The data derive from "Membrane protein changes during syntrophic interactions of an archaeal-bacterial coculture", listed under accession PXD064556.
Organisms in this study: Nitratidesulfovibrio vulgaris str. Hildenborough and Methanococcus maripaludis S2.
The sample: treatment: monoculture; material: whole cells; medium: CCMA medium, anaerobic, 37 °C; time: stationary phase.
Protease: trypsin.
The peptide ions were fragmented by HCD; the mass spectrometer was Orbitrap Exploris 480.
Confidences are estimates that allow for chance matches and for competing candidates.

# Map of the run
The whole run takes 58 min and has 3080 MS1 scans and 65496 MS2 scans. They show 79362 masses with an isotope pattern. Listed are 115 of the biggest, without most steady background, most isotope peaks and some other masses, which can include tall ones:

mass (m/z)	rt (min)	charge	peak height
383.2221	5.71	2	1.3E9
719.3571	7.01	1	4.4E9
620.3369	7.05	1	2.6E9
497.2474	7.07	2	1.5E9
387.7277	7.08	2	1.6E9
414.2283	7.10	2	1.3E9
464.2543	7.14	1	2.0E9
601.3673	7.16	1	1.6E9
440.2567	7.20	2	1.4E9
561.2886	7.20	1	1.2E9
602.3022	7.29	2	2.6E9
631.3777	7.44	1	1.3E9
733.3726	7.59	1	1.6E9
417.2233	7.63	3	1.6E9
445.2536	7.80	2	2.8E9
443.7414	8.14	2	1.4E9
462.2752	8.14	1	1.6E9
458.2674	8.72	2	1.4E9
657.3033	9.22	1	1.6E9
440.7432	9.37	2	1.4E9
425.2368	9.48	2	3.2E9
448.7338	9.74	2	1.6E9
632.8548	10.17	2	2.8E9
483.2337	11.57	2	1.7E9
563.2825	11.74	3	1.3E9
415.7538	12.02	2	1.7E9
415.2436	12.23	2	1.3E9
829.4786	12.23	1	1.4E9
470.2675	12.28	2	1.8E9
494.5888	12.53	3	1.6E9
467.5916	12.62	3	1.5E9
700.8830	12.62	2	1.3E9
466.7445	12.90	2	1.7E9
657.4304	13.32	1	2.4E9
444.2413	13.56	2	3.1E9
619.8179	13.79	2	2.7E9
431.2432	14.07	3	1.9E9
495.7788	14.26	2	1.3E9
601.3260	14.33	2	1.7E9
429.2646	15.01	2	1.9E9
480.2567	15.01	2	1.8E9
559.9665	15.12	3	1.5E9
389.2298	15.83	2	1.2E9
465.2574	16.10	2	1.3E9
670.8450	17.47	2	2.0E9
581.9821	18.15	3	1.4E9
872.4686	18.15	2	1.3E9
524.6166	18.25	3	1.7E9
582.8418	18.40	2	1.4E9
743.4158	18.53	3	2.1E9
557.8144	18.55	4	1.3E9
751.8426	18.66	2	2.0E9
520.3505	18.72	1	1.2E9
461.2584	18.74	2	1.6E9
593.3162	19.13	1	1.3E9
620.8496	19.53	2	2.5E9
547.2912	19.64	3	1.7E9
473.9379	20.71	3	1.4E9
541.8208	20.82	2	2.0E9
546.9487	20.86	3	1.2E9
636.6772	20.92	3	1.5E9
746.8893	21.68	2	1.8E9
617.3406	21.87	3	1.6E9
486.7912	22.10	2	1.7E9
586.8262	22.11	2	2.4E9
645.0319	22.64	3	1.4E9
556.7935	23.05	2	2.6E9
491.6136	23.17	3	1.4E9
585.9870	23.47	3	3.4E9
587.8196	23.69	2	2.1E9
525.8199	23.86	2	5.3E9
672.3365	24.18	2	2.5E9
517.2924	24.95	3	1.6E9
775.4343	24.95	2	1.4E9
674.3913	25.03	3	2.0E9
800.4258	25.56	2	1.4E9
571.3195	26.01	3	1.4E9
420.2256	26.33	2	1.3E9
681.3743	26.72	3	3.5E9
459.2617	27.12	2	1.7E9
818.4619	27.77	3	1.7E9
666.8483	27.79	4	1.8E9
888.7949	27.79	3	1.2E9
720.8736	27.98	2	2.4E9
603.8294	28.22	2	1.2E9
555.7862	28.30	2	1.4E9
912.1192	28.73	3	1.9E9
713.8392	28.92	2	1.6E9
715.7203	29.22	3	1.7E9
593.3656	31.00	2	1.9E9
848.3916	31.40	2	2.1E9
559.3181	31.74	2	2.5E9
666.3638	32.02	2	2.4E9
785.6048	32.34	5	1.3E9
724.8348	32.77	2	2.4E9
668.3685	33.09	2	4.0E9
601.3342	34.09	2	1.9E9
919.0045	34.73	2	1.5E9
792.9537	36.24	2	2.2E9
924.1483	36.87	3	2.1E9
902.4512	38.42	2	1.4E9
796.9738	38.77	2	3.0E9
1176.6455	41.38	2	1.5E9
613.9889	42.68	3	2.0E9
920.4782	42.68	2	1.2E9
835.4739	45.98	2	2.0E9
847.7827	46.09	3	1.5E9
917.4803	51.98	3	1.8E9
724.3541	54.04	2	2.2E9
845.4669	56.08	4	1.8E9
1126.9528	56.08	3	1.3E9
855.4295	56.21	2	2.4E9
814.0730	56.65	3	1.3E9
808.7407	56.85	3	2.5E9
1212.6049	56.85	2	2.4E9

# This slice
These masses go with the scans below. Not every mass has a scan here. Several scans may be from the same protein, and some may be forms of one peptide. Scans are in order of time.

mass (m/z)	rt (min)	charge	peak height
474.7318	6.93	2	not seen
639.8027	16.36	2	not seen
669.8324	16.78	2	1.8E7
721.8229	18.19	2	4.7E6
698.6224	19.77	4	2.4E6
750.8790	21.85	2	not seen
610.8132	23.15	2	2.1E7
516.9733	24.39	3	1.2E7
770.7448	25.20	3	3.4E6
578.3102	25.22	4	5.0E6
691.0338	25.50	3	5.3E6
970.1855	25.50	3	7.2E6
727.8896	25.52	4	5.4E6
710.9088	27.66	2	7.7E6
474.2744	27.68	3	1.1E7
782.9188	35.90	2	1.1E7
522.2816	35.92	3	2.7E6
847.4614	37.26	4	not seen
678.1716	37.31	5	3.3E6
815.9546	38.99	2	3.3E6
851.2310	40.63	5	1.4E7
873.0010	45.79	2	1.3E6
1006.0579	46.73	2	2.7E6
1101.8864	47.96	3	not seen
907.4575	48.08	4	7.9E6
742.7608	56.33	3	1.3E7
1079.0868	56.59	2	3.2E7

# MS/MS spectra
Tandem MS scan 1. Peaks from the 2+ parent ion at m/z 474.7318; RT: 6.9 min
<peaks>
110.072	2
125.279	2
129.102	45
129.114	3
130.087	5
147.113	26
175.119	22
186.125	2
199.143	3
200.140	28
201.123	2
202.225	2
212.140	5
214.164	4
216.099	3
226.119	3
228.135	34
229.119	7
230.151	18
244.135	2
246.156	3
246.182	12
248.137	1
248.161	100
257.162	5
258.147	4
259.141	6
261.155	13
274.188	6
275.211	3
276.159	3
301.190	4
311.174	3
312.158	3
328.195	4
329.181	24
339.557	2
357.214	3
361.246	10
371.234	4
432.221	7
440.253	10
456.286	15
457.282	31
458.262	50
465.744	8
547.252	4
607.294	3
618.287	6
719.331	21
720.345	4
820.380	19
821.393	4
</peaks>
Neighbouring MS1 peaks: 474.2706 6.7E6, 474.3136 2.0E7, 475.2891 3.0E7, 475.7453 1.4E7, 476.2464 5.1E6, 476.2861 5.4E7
Proposed sequence: no reliable match

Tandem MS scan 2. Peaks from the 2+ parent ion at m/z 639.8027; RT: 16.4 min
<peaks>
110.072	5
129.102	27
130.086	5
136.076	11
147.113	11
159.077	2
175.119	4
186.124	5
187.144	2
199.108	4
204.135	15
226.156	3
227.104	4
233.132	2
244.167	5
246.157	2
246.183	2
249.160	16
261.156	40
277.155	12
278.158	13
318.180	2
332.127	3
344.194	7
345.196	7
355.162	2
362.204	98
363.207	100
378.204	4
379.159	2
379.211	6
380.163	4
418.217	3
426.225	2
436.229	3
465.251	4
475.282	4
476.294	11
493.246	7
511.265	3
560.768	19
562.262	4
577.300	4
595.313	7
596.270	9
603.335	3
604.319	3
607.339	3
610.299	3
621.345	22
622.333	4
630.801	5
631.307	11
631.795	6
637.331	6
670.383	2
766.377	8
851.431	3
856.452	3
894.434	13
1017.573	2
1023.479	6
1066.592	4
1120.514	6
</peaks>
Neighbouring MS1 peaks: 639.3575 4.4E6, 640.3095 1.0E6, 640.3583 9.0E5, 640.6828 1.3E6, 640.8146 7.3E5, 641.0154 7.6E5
Proposed sequence: GTPEQEYVEAR
Confidence: 90%
Identified fragments: {"136.08": "Y immonium", "159.08": "b2", "175.12": "y1", "246.16": "y2", "560.77": "y9^2+", "630.80": "prec-H2O^2+", "637.33": "y5", "766.38": "y6", "894.43": "y7", "1023.48": "y8"}

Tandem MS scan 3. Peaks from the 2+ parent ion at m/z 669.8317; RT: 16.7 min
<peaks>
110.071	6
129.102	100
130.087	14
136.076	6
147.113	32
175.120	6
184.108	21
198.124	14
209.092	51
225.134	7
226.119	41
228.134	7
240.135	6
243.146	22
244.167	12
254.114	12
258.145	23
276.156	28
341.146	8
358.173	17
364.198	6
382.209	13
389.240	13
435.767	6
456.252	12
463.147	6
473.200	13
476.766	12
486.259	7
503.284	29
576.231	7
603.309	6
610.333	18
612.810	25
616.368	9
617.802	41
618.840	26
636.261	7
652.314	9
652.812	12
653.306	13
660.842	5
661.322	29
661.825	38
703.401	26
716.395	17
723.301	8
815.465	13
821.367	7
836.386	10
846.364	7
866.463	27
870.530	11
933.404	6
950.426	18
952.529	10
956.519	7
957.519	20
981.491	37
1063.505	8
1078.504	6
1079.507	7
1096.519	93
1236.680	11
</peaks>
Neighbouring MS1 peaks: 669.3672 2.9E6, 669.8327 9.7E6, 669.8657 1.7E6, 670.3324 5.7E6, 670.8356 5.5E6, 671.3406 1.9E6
Proposed sequence: NKDDYSINIEK
Confidence: 99%
Identified fragments: {"129.10": "y1-H2O", "130.09": "y1-NH3", "136.08": "Y immonium", "147.11": "y1", "225.13": "b2-H2O", "226.12": "b2-NH3", "228.13": "internal-IN", "243.15": "b2", "258.15": "y2-H2O", "276.16": "y2", "341.15": "b3-NH3", "358.17": "b3", "389.24": "y3", "473.20": "b4", "486.26": "y4-NH3", "503.28": "y4", "612.81": "y10^2+", "616.37": "y5", "636.26": "b5", "661.32": "prec-NH3^2+", "661.83": "prec-NH3^2+ isotope", "703.40": "y6", "723.30": "b6", "836.39": "b7", "866.46": "y7", "933.40": "b8-NH3", "950.43": "b8", "981.49": "y8", "1063.51": "b9", "1078.50": "y9-H2O", "1079.51": "y9-H2O isotope", "1096.52": "y9"}

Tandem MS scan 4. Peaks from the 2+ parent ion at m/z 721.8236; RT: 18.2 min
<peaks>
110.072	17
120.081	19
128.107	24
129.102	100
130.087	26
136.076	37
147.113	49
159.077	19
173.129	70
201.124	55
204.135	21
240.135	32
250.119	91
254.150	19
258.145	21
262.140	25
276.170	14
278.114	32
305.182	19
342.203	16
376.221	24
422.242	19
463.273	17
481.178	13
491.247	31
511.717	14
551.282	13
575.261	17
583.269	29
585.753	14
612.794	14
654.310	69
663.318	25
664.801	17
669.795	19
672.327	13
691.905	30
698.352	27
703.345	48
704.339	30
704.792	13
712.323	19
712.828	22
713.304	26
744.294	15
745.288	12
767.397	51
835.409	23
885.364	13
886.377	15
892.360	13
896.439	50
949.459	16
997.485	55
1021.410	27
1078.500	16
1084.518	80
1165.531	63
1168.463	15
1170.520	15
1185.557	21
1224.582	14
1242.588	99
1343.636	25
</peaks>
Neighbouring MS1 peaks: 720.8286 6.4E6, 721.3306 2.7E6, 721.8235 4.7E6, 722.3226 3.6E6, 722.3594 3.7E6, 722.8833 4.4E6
Proposed sequence: NYSENHFEFQK
Confidence: 99%
Identified fragments: {"110.07": "H immonium", "120.08": "F immonium", "129.10": "y1-H2O", "130.09": "y1-NH3", "136.08": "Y immonium", "147.11": "y1", "250.12": "a2", "258.15": "y2-NH3", "278.11": "b2", "422.24": "y3", "551.28": "y4", "583.27": "y9^2+", "664.80": "y10^2+", "698.35": "y5", "713.30": "prec-NH3^2+", "745.29": "b6", "835.41": "y6", "892.36": "b7", "949.46": "y7", "1021.41": "b8", "1078.50": "y8", "1165.53": "y9", "1168.46": "b9"}

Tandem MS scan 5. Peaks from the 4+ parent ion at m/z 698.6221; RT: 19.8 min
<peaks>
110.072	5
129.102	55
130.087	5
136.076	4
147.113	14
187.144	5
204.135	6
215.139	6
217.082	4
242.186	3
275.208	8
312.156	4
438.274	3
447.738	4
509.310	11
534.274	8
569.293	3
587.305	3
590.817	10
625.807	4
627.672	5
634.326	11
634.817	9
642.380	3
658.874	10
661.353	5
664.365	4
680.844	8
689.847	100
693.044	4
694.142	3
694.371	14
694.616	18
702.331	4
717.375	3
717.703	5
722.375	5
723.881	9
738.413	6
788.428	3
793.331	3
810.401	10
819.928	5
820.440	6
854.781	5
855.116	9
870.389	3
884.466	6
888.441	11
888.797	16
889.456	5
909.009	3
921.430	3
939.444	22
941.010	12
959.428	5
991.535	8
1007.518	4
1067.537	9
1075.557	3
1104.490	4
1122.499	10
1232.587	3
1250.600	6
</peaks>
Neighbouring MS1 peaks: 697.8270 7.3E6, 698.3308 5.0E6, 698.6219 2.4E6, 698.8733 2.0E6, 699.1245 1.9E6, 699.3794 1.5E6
Proposed sequence: KTAELVHDVSKHPEKEQIFEEIGK
Confidence: 90%
Identified fragments: {"110.07": "H immonium", "129.10": "y1-H2O", "130.09": "y1-NH3", "147.11": "y1", "204.14": "y2", "447.74": "b8^2+", "642.38": "b6", "664.37": "b12-H2O^2+", "694.37": "prec-NH3^4+", "694.62": "prec-NH3^4+ isotope", "717.38": "y18^3+", "717.70": "y18^3+ isotope", "722.38": "y6", "723.88": "y12^2+", "854.78": "y22^3+", "855.12": "y22^3+ isotope", "1075.56": "y18^2+"}

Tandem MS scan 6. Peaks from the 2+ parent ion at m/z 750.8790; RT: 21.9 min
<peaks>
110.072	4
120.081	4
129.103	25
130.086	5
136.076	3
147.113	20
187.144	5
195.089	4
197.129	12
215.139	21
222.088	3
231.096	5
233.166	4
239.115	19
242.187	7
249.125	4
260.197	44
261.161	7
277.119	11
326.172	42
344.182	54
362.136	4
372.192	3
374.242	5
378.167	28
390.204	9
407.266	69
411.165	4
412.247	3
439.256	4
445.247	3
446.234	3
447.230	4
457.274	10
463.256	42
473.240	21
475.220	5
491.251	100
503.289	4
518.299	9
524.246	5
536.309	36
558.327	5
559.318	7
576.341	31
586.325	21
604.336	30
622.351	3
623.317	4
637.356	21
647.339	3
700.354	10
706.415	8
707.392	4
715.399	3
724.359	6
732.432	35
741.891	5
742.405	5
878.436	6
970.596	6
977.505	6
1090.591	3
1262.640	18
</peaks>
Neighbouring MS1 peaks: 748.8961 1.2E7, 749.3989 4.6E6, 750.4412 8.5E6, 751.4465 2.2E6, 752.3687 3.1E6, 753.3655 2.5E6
Proposed sequence: THGDIVNFNENLK
Confidence: 99%
Identified fragments: {"110.07": "H immonium", "120.08": "F immonium", "129.10": "y1-H2O", "130.09": "y1-NH3", "147.11": "y1", "239.12": "b2", "242.19": "y2-H2O", "260.20": "y2", "374.24": "y3", "411.17": "b4", "503.29": "y4", "524.25": "b5", "623.32": "b6", "700.35": "y12^2+", "878.44": "y7", "977.51": "y8", "1090.59": "y9", "1262.64": "y11"}

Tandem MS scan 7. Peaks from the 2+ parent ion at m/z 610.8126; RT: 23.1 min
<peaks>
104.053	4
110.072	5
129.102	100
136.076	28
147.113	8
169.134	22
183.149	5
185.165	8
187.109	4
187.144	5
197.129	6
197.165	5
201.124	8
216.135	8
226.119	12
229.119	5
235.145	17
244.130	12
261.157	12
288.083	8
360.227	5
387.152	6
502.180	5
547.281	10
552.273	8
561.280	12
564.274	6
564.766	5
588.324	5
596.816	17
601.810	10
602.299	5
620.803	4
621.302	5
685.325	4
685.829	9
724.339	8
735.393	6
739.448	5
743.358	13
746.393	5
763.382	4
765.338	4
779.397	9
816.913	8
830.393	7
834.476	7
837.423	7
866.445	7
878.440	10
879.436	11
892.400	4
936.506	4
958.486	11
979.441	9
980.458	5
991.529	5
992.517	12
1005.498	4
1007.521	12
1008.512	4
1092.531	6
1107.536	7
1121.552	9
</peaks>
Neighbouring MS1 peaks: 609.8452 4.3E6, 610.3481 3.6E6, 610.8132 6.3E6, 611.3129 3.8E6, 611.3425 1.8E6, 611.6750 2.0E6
Proposed sequence: KDVDATMWVR
Confidence: 65%
Identified fragments: {"104.05": "M immonium", "216.14": "a2", "226.12": "b2-H2O", "244.13": "b2", "601.81": "prec-H2O^2+", "602.30": "prec-NH3^2+", "763.38": "y6", "1092.53": "y9"}

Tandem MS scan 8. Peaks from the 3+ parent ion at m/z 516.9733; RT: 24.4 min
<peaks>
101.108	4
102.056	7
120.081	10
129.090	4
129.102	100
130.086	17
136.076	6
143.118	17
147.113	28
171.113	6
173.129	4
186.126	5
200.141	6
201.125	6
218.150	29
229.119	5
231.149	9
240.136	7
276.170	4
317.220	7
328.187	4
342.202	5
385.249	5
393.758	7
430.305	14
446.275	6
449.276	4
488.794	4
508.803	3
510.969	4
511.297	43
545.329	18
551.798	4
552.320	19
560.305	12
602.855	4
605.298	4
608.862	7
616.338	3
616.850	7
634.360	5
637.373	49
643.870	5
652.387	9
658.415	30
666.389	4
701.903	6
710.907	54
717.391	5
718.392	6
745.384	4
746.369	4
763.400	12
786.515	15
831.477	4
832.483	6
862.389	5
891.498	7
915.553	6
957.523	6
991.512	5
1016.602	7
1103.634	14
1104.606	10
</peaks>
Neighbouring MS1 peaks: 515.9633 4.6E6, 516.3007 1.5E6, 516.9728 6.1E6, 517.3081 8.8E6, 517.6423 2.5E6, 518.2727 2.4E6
Proposed sequence: KFGISTEKLDLVAK
Confidence: 99%
Identified fragments: {"101.11": "a1", "102.06": "E immonium", "120.08": "F immonium", "129.10": "y1-H2O", "130.09": "y1-NH3", "143.12": "internal-GI-CO", "147.11": "y1", "171.11": "internal-GI", "200.14": "y2-H2O", "201.13": "y2-NH3", "218.15": "y2", "229.12": "internal-LD", "276.17": "b2", "317.22": "y3", "328.19": "internal-DLV", "342.20": "internal-LDL", "385.25": "y7-NH3^2+", "393.76": "y7^2+", "430.31": "y4", "446.28": "b4", "449.28": "y8-H2O^2+", "508.80": "y9^2+", "510.97": "prec-H2O^3+", "511.30": "prec-NH3^3+", "545.33": "y5", "551.80": "b10-NH3^2+", "552.32": "y10^2+", "560.31": "b10^2+", "608.86": "y11^2+", "616.85": "b11^2+", "634.36": "b6", "637.37": "y12^2+", "658.42": "y6", "666.39": "b12^2+", "701.90": "b13^2+", "710.91": "y13^2+", "745.38": "b7-H2O", "746.37": "b7-NH3", "763.40": "b7", "786.52": "y7", "891.50": "b8", "915.55": "y8", "1016.60": "y9", "1103.63": "y10"}

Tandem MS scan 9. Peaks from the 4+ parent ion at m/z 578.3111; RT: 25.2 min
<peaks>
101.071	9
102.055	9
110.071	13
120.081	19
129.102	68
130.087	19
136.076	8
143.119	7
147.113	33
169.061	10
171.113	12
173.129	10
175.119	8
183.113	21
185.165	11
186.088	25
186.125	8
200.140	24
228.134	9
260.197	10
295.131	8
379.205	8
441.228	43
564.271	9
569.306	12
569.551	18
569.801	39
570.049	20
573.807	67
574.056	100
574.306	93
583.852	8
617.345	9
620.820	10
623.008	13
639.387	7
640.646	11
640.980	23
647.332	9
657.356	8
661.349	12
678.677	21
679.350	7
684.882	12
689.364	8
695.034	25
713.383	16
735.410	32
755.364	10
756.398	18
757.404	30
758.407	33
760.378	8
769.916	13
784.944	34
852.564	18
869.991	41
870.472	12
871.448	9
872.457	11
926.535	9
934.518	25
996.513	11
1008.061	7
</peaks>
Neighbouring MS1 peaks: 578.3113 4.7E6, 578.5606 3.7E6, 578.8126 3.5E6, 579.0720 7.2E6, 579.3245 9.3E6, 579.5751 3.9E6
Proposed sequence: QVTDKAELGKLMNENHELLK
Confidence: 99%
Identified fragments: {"101.07": "a1", "102.06": "E immonium", "110.07": "H immonium", "129.10": "y1-H2O", "130.09": "y1-NH3", "147.11": "y1", "200.14": "a2", "228.13": "b2", "260.20": "y2", "564.27": "y9^2+", "573.81": "prec-H2O^4+", "574.06": "prec-NH3^4+", "574.31": "prec-NH3^4+ isotope", "620.82": "y10^2+", "623.01": "y16^3+", "639.39": "y5", "661.35": "y17^3+", "695.03": "y18^3+", "713.38": "y12^2+", "735.41": "y6-H2O", "755.36": "b7-NH3", "769.92": "y13^2+", "996.51": "y8"}

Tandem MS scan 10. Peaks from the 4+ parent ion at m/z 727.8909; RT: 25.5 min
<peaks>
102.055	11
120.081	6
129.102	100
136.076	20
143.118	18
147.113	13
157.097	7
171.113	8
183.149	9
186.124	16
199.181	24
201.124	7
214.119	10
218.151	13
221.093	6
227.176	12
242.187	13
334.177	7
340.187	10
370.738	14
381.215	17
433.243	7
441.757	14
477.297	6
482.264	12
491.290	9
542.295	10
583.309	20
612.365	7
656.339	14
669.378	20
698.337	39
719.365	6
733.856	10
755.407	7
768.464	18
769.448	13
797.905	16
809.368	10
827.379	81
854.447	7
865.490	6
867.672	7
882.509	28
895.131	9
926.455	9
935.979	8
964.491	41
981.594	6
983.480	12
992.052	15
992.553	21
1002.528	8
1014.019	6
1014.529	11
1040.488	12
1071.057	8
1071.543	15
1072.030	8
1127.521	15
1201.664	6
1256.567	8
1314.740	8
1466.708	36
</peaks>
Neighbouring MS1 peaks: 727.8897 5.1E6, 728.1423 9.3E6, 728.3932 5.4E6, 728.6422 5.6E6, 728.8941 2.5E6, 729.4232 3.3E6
Proposed sequence: ILKEQGVNVGYIKPIESGGVEDTTYAK
Confidence: 99%
Identified fragments: {"102.06": "E immonium", "129.10": "y1-H2O", "136.08": "Y immonium", "147.11": "y1", "157.10": "internal-GV", "186.12": "internal-VN-CO", "199.18": "a2", "201.12": "y2-NH3", "214.12": "internal-VN", "218.15": "y2", "221.09": "internal-GY", "227.18": "b2", "242.19": "internal-LK", "334.18": "internal-GYI", "340.19": "internal-PIE", "381.22": "y3", "433.24": "b8-NH3^2+", "441.76": "b8^2+", "482.26": "y4", "491.29": "b9^2+", "583.31": "y5", "612.37": "b5", "698.34": "y6", "733.86": "y14^2+", "768.46": "b7", "797.91": "y15^2+", "809.37": "y7-H2O", "827.38": "y7", "854.45": "y16^2+", "865.49": "b8-NH3", "882.51": "b8", "926.46": "y8", "935.98": "y17^2+", "964.49": "y18^2+", "983.48": "y9", "992.05": "b19^2+", "992.55": "b19^2+ isotope", "1014.02": "y19^2+", "1014.53": "y19^2+ isotope", "1040.49": "y10", "1071.06": "y20^2+", "1127.52": "y11", "1201.66": "b11", "1256.57": "y12", "1314.74": "b12", "1466.71": "y14"}

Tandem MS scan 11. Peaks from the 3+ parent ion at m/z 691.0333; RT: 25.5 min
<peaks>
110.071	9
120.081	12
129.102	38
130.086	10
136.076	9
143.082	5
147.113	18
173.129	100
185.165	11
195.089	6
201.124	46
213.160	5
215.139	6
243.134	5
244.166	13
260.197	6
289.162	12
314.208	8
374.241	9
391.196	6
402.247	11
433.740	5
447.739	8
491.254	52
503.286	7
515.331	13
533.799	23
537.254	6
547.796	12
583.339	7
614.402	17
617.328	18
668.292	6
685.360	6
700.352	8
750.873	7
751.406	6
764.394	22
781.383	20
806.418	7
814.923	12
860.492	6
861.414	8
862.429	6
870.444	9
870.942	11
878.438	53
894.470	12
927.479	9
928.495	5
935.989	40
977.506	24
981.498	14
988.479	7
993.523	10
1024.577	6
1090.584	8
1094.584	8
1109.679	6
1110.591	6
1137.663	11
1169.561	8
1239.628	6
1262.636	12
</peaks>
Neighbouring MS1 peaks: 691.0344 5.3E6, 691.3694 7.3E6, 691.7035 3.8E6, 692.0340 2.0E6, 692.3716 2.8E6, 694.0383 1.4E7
Relative to scan 6, the neutral mass is about 570.33 Da heavier. Shared peaks include that scan's y2, y3, y4, y7, y8, y9, y11 and y12^2+. Shifted by that mass: that scan's b4 to 981.50 (b9 here), b5 to 1094.58 (b10 here).
Proposed sequence: SLIEKTHGDIVNFNENLK
Confidence: 99%
Identified fragments: {"110.07": "H immonium", "120.08": "F immonium", "129.10": "y1-H2O", "130.09": "y1-NH3", "147.11": "y1", "173.13": "a2", "185.17": "internal-IV-CO", "195.09": "internal-HG", "201.12": "b2", "213.16": "internal-IV", "215.14": "internal-IE-CO", "243.13": "internal-IE", "260.20": "y2", "314.21": "b3", "374.24": "y3", "433.74": "b8^2+", "491.25": "b9^2+", "503.29": "y4", "547.80": "b10^2+", "617.33": "y5", "685.36": "prec-NH3^3+", "700.35": "y12^2+", "750.87": "y13^2+", "764.39": "y6", "806.42": "y14-NH3^2+", "814.92": "y14^2+", "861.41": "y7-NH3", "870.44": "y15-H2O^2+", "870.94": "y15-H2O^2+ isotope", "878.44": "y7", "927.48": "y16-NH3^2+", "935.99": "y16^2+", "977.51": "y8", "981.50": "b9", "1090.58": "y9", "1094.58": "b10", "1262.64": "y11"}

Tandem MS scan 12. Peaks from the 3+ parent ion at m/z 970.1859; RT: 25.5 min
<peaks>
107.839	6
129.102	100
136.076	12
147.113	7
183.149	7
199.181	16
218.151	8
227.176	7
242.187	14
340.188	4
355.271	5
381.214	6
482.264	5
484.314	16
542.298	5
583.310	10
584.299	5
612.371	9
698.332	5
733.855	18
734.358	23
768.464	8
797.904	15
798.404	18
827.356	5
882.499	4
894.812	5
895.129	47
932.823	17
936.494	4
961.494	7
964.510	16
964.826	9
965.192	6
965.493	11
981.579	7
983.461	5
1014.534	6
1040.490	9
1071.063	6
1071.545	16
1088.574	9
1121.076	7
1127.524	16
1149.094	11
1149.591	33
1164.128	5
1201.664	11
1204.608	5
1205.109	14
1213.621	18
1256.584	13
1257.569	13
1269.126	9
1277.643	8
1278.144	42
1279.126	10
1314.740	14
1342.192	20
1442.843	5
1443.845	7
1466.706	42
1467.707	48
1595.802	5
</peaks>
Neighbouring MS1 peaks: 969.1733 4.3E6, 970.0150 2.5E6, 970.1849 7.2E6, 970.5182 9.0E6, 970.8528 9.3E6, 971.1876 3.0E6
Same neutral mass as scan 10, in a different charge state and at about the same time. The peaks in common include that scan's y5, y6, y9, y10, y11, y14, y14^2+ and y15^2+.
Proposed sequence: ILKEQGVNVGYIKPIESGGVEDTTYAK
Confidence: 99%
Identified fragments: {"129.10": "y1-H2O", "136.08": "Y immonium", "147.11": "y1", "199.18": "a2", "218.15": "y2", "227.18": "b2", "340.19": "internal-PIE", "355.27": "b3", "381.21": "y3", "482.26": "y4", "484.31": "b4", "583.31": "y5", "612.37": "b5", "698.33": "y6", "733.86": "y14^2+", "734.36": "y14^2+ isotope", "768.46": "b7", "797.90": "y15^2+", "798.40": "y15^2+ isotope", "882.50": "b8", "964.51": "prec-NH3^3+", "981.58": "b9", "983.46": "y9", "1040.49": "y10", "1127.52": "y11", "1149.09": "y22^2+", "1201.66": "b11", "1204.61": "y23-NH3^2+", "1205.11": "y23-NH3^2+ isotope", "1269.13": "y24-NH3^2+", "1277.64": "y24^2+", "1314.74": "b12", "1442.84": "b13", "1443.85": "b13 isotope", "1466.71": "y14", "1467.71": "y14 isotope"}

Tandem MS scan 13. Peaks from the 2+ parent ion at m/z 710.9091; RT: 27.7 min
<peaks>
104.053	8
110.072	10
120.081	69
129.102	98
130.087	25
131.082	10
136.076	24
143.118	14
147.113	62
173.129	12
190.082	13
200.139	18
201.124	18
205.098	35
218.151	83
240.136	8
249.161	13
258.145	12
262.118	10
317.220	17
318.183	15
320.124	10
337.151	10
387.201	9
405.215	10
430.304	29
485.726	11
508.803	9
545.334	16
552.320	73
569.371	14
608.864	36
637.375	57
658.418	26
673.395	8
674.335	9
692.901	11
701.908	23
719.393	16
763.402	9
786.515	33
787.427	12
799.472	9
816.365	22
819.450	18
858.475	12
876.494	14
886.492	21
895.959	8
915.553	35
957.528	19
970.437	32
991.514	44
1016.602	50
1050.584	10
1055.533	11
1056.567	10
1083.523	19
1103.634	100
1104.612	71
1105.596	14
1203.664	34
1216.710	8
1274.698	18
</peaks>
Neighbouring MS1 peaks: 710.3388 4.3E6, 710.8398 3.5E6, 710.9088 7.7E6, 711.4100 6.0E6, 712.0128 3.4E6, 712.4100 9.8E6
Compared with scan 8, this peptide measures about 128.09 Da lighter. Shared peaks include scan 8's y7, y8, y9, y9^2+, y10, y10^2+, y11^2+ and y12^2+. Shifted by that mass: that scan's b4 to 318.18 (b3 here), b8 to 763.40 (b7 here).
Proposed sequence: FGISTEKLDLVAK
Confidence: 99%
Identified fragments: {"120.08": "F immonium", "129.10": "y1-H2O", "130.09": "y1-NH3", "147.11": "y1", "200.14": "y2-H2O", "201.12": "y2-NH3", "205.10": "b2", "218.15": "y2", "240.14": "internal-EK-H2O", "258.15": "internal-EK", "317.22": "y3", "318.18": "b3", "387.20": "b4-H2O", "405.22": "b4", "430.30": "y4", "508.80": "y9^2+", "545.33": "y5", "552.32": "y10^2+", "608.86": "y11^2+", "637.38": "y12^2+", "658.42": "y6", "701.91": "prec-H2O^2+", "763.40": "b7", "786.52": "y7", "858.48": "b8-H2O", "876.49": "b8", "915.55": "y8", "991.51": "b9", "1016.60": "y9", "1103.63": "y10", "1203.66": "b11", "1216.71": "y11", "1274.70": "b12"}

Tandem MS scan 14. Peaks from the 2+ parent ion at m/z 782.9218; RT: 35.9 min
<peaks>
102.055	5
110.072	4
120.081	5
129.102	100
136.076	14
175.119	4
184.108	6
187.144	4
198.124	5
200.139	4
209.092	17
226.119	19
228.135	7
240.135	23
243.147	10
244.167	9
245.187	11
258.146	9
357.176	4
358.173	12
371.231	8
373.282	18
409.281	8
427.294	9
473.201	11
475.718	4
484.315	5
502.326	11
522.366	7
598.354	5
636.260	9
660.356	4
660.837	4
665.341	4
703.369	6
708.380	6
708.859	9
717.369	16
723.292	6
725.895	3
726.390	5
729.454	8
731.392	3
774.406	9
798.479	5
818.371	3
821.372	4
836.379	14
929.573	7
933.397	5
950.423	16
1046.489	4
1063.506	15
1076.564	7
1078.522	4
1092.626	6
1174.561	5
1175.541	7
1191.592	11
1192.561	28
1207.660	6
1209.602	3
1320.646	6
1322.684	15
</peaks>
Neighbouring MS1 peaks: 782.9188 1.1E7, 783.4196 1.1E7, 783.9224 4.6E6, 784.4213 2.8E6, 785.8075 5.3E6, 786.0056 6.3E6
Against scan 3, the neutral mass is about 226.18 Da heavier. Shared peaks include that scan's b2, b3, b4, b5, b6, b7, b8 and b9. Moved by the same mass: scan 3's y2 to 502.33 (y4 here), y4 to 729.45 (y6 here), y6 to 929.57 (y8 here), y7 to 1092.63 (y9 here), y8 to 1207.66 (y10 here).
Proposed sequence: NKDDYSINIEKLL
Confidence: 99%
Identified fragments: {"102.06": "E immonium", "136.08": "Y immonium", "200.14": "internal-IN-CO", "226.12": "b2-NH3", "228.14": "internal-IN", "240.14": "internal-EK-H2O", "243.15": "b2", "245.19": "y2", "258.15": "internal-EK", "357.18": "internal-NIE", "358.17": "b3", "371.23": "internal-IEK", "373.28": "y3", "473.20": "b4", "475.72": "b8^2+", "484.32": "y4-H2O", "502.33": "y4", "636.26": "b5", "708.86": "b12-NH3^2+", "717.37": "b12^2+", "723.29": "b6", "725.90": "y12^2+", "726.39": "y12^2+ isotope", "729.45": "y6", "774.41": "prec-NH3^2+", "818.37": "b7-H2O", "836.38": "b7", "929.57": "y8", "933.40": "b8-NH3", "950.42": "b8", "1046.49": "b9-NH3", "1063.51": "b9", "1092.63": "y9", "1192.56": "b10", "1207.66": "y10", "1320.65": "b11", "1322.68": "y11"}

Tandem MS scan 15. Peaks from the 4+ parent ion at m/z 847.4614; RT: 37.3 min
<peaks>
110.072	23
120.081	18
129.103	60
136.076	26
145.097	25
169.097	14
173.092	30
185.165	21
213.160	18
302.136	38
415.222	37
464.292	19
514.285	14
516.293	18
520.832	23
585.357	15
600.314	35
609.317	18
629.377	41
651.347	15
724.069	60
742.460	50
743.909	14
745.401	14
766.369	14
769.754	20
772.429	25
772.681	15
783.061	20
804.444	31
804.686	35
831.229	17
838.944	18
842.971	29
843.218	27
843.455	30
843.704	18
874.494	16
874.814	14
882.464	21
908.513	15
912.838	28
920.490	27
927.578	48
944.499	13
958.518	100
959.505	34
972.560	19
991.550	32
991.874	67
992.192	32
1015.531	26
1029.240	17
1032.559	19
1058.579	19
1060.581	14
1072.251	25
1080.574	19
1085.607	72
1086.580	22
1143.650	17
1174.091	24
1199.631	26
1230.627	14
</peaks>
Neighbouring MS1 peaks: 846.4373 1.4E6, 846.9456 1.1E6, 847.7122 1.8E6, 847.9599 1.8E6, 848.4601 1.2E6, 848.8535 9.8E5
Proposed sequence: TAELVHDVSKHPEKEQIFEEIGKIIQNVR
Confidence: 99%
Identified fragments: {"110.07": "H immonium", "120.08": "F immonium", "145.10": "a2", "173.09": "b2", "185.17": "internal-LV-CO", "213.16": "internal-LV", "302.14": "b3", "415.22": "b4", "464.29": "y8^2+", "514.29": "b5", "516.29": "y4", "520.83": "y9^2+", "585.36": "y10^2+", "600.31": "b11-H2O^2+", "609.32": "b11^2+", "629.38": "y5", "651.35": "b6", "724.07": "y18^3+", "742.46": "y6", "766.37": "b7", "769.75": "y19^3+", "783.06": "b20^3+", "804.44": "y27^4+", "842.97": "prec-H2O^4+", "843.22": "prec-NH3^4+", "874.49": "y22^3+", "882.46": "b23^3+", "908.51": "y15^2+", "912.84": "y23^3+", "927.58": "y8", "958.52": "y24^3+", "972.56": "y16^2+", "991.55": "y25^3+", "1029.24": "y26^3+", "1072.25": "y27^3+", "1080.57": "b10", "1085.61": "y18^2+", "1174.09": "b20^2+", "1199.63": "b11-H2O", "1230.63": "b21^2+"}

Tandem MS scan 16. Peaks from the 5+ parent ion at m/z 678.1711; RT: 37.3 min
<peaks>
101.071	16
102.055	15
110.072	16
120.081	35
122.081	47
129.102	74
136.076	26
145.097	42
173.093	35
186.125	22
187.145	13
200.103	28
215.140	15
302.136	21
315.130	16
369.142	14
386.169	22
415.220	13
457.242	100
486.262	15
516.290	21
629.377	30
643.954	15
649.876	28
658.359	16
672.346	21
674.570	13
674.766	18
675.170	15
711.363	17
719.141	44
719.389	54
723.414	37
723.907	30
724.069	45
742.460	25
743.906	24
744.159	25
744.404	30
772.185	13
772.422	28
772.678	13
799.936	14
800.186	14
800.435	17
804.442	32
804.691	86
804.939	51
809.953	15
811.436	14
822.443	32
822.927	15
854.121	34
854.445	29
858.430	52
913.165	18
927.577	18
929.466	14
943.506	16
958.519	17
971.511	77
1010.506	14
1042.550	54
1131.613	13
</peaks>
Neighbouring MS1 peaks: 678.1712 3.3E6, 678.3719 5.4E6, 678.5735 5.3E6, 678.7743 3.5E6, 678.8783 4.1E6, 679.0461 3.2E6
Same neutral mass as scan 15, in a different charge state and at about the same time. Shared peaks include that scan's b3, b4, y4, y5, y6, y8, y18^3+ and y24^3+.
Proposed sequence: TAELVHDVSKHPEKEQIFEEIGKIIQNVR
Confidence: 90%
Identified fragments: {"101.07": "Q immonium", "102.06": "E immonium", "110.07": "H immonium", "120.08": "F immonium", "145.10": "a2", "173.09": "b2", "302.14": "b3", "415.22": "b4", "516.29": "y4", "629.38": "y5", "649.88": "y11^2+", "674.57": "prec-H2O^5+", "674.77": "prec-NH3^5+", "723.41": "y12^2+", "724.07": "y18^3+", "742.46": "y6", "927.58": "y8", "958.52": "y24^3+", "971.51": "b17^2+"}

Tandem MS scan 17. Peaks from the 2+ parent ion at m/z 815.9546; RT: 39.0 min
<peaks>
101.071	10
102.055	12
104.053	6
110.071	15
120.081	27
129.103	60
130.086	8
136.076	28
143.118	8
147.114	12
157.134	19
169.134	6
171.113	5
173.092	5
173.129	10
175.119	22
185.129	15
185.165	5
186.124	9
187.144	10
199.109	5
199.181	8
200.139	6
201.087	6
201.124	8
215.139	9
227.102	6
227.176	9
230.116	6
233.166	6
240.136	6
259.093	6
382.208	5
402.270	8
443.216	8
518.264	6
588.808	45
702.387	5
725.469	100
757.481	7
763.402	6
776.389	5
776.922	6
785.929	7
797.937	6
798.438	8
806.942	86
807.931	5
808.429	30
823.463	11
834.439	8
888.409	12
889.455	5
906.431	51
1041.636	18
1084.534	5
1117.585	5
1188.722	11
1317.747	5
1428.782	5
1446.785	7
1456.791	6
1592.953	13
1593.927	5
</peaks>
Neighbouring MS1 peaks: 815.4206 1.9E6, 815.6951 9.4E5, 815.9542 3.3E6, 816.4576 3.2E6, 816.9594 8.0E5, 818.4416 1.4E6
Proposed sequence: AIEEFGNIEIIGVVK
Confidence: 90%
Identified fragments: {"102.06": "E immonium", "120.08": "F immonium", "129.10": "y1-H2O", "130.09": "y1-NH3", "147.11": "y1", "157.13": "a2", "185.13": "b2", "402.27": "y4", "443.22": "b4", "757.48": "y7", "1041.64": "y10", "1317.75": "y12", "1428.78": "y13-H2O", "1446.79": "y13"}

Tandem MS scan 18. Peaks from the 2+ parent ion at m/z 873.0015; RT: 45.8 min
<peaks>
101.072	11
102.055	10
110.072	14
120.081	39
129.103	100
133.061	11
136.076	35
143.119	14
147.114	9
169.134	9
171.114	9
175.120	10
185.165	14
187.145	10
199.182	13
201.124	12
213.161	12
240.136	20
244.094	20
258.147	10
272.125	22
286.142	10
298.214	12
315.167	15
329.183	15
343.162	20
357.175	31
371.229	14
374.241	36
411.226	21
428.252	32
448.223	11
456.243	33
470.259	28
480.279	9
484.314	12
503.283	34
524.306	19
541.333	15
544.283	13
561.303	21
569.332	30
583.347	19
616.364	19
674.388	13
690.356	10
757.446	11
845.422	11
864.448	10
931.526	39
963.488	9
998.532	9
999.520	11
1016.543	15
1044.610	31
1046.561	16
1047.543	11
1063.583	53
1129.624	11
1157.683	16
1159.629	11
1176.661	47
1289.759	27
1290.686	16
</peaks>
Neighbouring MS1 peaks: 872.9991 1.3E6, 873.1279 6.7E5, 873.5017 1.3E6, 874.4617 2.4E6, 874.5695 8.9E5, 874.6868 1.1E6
Proposed sequence: VGDALLLGNYLIEKIN
Confidence: 99%
Identified fragments: {"102.06": "E immonium", "129.10": "a2", "133.06": "y1", "136.08": "Y immonium", "143.12": "internal-LG-CO", "171.11": "internal-LG", "240.14": "internal-EK-H2O", "244.09": "internal-GDA", "258.15": "internal-EK", "272.13": "b3", "298.21": "internal-ALL", "315.17": "a4", "343.16": "b4", "357.18": "internal-GDAL", "371.23": "internal-IEK", "374.24": "y3", "428.25": "a5", "448.22": "internal-LGNY", "456.24": "b5", "484.31": "internal-LIEK", "503.28": "y4", "541.33": "a6", "569.33": "b6", "616.36": "y5", "998.53": "b10-H2O", "999.52": "b10-NH3", "1016.54": "b10", "1046.56": "y9-NH3", "1063.58": "y9", "1129.62": "b11", "1159.63": "y10-NH3", "1176.66": "y10", "1289.76": "y11"}

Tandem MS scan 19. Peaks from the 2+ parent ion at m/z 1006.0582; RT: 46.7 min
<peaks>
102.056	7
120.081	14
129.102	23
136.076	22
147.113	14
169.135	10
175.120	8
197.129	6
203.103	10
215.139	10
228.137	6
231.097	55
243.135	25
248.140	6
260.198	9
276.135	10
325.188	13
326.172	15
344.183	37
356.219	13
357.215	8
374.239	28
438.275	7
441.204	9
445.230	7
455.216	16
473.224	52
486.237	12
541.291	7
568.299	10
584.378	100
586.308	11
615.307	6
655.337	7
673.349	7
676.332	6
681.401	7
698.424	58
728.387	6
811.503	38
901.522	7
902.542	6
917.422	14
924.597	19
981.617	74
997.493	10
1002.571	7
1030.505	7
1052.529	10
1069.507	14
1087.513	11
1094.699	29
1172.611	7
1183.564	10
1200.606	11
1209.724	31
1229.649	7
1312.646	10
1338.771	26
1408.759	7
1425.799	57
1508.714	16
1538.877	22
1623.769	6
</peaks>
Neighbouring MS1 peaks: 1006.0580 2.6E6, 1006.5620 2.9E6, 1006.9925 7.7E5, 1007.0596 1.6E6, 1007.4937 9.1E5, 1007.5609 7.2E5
Proposed sequence: TELELSEDLGLLNPINLK
Confidence: 99%
Identified fragments: {"102.06": "E immonium", "129.10": "y1-H2O", "147.11": "y1", "203.10": "a2", "215.14": "internal-EL-CO", "228.14": "internal-LN", "231.10": "b2", "243.14": "internal-EL", "260.20": "y2", "325.19": "internal-LNP", "326.17": "b3-H2O", "344.18": "b3", "356.22": "internal-LEL", "357.22": "y3-NH3", "374.24": "y3", "438.28": "internal-LLNP", "445.23": "a4", "455.22": "b4-H2O", "473.22": "b4", "568.30": "b5-H2O", "584.38": "y5", "586.31": "b5", "655.34": "b6-H2O", "673.35": "b6", "681.40": "y6-NH3", "698.42": "y6", "811.50": "y7", "917.42": "b8", "924.60": "y8", "981.62": "y9", "1030.51": "b9", "1069.51": "b10-H2O", "1087.51": "b10", "1094.70": "y10", "1172.61": "a11", "1200.61": "b11", "1209.72": "y11", "1338.77": "y12", "1408.76": "y13-NH3", "1425.80": "y13", "1538.88": "y14"}

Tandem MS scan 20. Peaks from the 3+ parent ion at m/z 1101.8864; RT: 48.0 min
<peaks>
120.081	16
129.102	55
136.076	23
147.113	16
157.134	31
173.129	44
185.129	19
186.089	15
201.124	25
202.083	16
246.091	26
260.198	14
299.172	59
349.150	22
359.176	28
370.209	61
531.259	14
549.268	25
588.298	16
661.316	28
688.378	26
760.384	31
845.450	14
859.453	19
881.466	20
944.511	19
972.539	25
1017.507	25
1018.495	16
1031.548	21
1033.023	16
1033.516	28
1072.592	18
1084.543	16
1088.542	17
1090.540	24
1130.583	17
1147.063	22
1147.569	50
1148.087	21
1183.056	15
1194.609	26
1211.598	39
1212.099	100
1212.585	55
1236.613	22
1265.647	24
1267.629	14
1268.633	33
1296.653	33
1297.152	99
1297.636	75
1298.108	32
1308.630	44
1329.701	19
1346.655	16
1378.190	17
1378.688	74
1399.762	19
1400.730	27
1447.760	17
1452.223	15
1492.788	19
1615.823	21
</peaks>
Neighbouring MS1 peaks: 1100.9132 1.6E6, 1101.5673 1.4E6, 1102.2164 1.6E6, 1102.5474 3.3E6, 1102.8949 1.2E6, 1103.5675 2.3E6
Proposed sequence: SISNFYGIELDNDETINLAYSVEKEVQGR
Confidence: 90%
Identified fragments: {"120.08": "F immonium", "136.08": "Y immonium", "173.13": "a2", "201.12": "b2", "299.17": "internal-NLA", "349.15": "internal-SNF", "531.26": "b5-H2O", "549.27": "b5", "845.45": "y7", "944.51": "y8", "1031.55": "y9", "1033.02": "y18^2+", "1033.52": "y18^2+ isotope", "1090.54": "y19^2+", "1147.06": "y20^2+", "1147.57": "y20^2+ isotope", "1194.61": "y10", "1211.60": "y21^2+", "1212.10": "y21^2+ isotope", "1265.65": "y11", "1296.65": "y23^2+", "1297.15": "y23^2+ isotope", "1378.19": "y24^2+", "1492.79": "y13"}
Likely also present: NMITGASQADAAVLVVNVDDAK, 2+, precursor 1101.56. Ions: y1 147.11, b2 246.09, b3 359.18, y6 661.32, y7 760.38, y8 859.45, y9 972.54

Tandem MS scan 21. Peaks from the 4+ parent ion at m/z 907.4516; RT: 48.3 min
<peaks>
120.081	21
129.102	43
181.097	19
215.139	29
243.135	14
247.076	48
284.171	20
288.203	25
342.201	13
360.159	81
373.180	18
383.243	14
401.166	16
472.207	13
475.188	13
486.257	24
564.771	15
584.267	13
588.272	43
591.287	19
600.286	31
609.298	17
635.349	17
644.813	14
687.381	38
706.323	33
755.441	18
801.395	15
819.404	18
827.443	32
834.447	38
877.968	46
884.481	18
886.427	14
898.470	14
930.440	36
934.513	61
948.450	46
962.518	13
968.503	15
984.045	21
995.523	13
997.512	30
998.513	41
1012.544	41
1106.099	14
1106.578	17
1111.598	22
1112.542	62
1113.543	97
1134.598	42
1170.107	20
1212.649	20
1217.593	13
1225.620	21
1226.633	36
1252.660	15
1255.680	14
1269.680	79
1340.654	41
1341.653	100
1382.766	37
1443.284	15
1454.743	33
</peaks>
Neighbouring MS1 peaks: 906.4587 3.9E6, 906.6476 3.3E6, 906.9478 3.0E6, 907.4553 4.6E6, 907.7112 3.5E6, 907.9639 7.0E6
Proposed sequence: unidentified
Part of the spectrum fits: MDIIDIDYFGNIDLR, 2+, precursor 906.95. Ions: b2 247.08, y2 288.20, b3 360.16, b5 588.27, y6 687.38, y7 834.45, y8 997.51, y9 1112.54, y10 1225.62, y11 1340.65

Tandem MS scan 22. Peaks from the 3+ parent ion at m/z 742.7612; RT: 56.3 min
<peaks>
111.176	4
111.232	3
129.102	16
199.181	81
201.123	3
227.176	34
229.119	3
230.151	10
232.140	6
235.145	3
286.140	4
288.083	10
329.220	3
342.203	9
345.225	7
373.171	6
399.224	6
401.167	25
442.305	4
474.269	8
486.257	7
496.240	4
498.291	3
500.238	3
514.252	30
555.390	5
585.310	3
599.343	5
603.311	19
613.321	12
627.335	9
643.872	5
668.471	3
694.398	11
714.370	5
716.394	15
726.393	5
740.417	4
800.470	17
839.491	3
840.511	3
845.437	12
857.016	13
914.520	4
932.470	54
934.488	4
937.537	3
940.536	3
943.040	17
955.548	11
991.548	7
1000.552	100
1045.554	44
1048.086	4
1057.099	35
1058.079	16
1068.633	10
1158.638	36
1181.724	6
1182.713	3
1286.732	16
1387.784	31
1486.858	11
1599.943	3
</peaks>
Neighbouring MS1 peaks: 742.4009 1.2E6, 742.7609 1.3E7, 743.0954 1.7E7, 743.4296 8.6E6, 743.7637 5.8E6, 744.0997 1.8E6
Proposed sequence: no peptide assigned

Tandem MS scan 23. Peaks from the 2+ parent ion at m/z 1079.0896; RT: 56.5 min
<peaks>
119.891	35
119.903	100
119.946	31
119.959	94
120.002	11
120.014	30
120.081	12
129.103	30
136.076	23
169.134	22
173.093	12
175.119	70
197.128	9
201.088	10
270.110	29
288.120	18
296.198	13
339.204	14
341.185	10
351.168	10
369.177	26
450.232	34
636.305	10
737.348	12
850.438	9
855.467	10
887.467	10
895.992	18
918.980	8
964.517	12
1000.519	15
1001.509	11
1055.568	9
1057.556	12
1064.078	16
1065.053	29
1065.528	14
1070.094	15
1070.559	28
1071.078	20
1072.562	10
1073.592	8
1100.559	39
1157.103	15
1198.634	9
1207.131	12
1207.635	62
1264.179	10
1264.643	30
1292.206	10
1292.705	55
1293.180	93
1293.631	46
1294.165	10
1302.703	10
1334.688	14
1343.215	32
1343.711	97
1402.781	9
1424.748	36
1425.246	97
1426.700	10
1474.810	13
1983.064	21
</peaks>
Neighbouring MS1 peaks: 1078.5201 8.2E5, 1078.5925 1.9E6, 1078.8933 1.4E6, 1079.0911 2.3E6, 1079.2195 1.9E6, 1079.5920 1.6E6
Proposed sequence: no reliable match

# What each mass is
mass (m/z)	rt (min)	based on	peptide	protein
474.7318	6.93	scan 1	unknown	-
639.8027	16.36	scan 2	GTPEQEYVEAR	Translin (A0A7J9PE40)
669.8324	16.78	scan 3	NKDDYSINIEK	bioD
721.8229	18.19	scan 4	NYSENHFEFQK	a variant or close relative of Translin (A0A7J9PE40)
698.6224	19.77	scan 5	KTAELVHDVSKHPEKEQIFEEIGK	mvk
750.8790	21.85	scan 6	THGDIVNFNENLK	Translin (A0A7J9PE40)
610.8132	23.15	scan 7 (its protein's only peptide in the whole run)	KDVDATMWVR (uncertain)	Uncharacterized protein (Q727J2), if the peptide is right (rests on one peptide)
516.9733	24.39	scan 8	KFGISTEKLDLVAK	mvk
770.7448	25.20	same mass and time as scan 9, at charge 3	QVTDKAELGKLMNENHELLK	mvk
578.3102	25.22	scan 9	QVTDKAELGKLMNENHELLK	mvk
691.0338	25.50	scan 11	SLIEKTHGDIVNFNENLK	Translin (A0A7J9PE40)
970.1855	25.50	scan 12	ILKEQGVNVGYIKPIESGGVEDTTYAK	bioD
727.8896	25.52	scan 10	ILKEQGVNVGYIKPIESGGVEDTTYAK	bioD
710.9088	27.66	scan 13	FGISTEKLDLVAK	mvk
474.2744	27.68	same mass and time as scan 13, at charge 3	FGISTEKLDLVAK	mvk
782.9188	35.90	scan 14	NKDDYSINIEKLL	bioD
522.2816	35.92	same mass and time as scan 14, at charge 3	NKDDYSINIEKLL	bioD
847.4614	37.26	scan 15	TAELVHDVSKHPEKEQIFEEIGKIIQNVR	mvk
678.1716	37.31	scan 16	TAELVHDVSKHPEKEQIFEEIGKIIQNVR	mvk
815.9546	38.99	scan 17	AIEEFGNIEIIGVVK	bioD
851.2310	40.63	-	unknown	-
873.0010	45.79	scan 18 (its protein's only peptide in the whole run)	VGDALLLGNYLIEKIN	Carbamoyltransferase (Q6LZH9) (rests on one peptide)
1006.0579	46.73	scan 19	TELELSEDLGLLNPINLK	bioD
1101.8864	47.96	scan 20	SISNFYGIELDNDETINLAYSVEKEVQGR	mvk
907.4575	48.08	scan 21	unknown	-
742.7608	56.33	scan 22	unknown	-
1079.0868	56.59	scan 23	unknown	-

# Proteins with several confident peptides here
- Scans 2, 4, 6 and 11: 4 peptides of Translin (HNP90_000373, A0A7J9PE40) or of its close relatives.
- Scans 3, 10, 12, 14, 17 and 19: 5 peptides of ATP-dependent dethiobiotin synthetase BioD (bioD, Q6LWY1). These scans cover residues 4-48 and 163-190 of its 190 residues.
- Scans 5, 8, 9, 13, 15, 16 and 20: 6 peptides of Mevalonate kinase (mvk, Q6LXL5). These scans cover residues 127-155 and 204-267 of its 317 residues.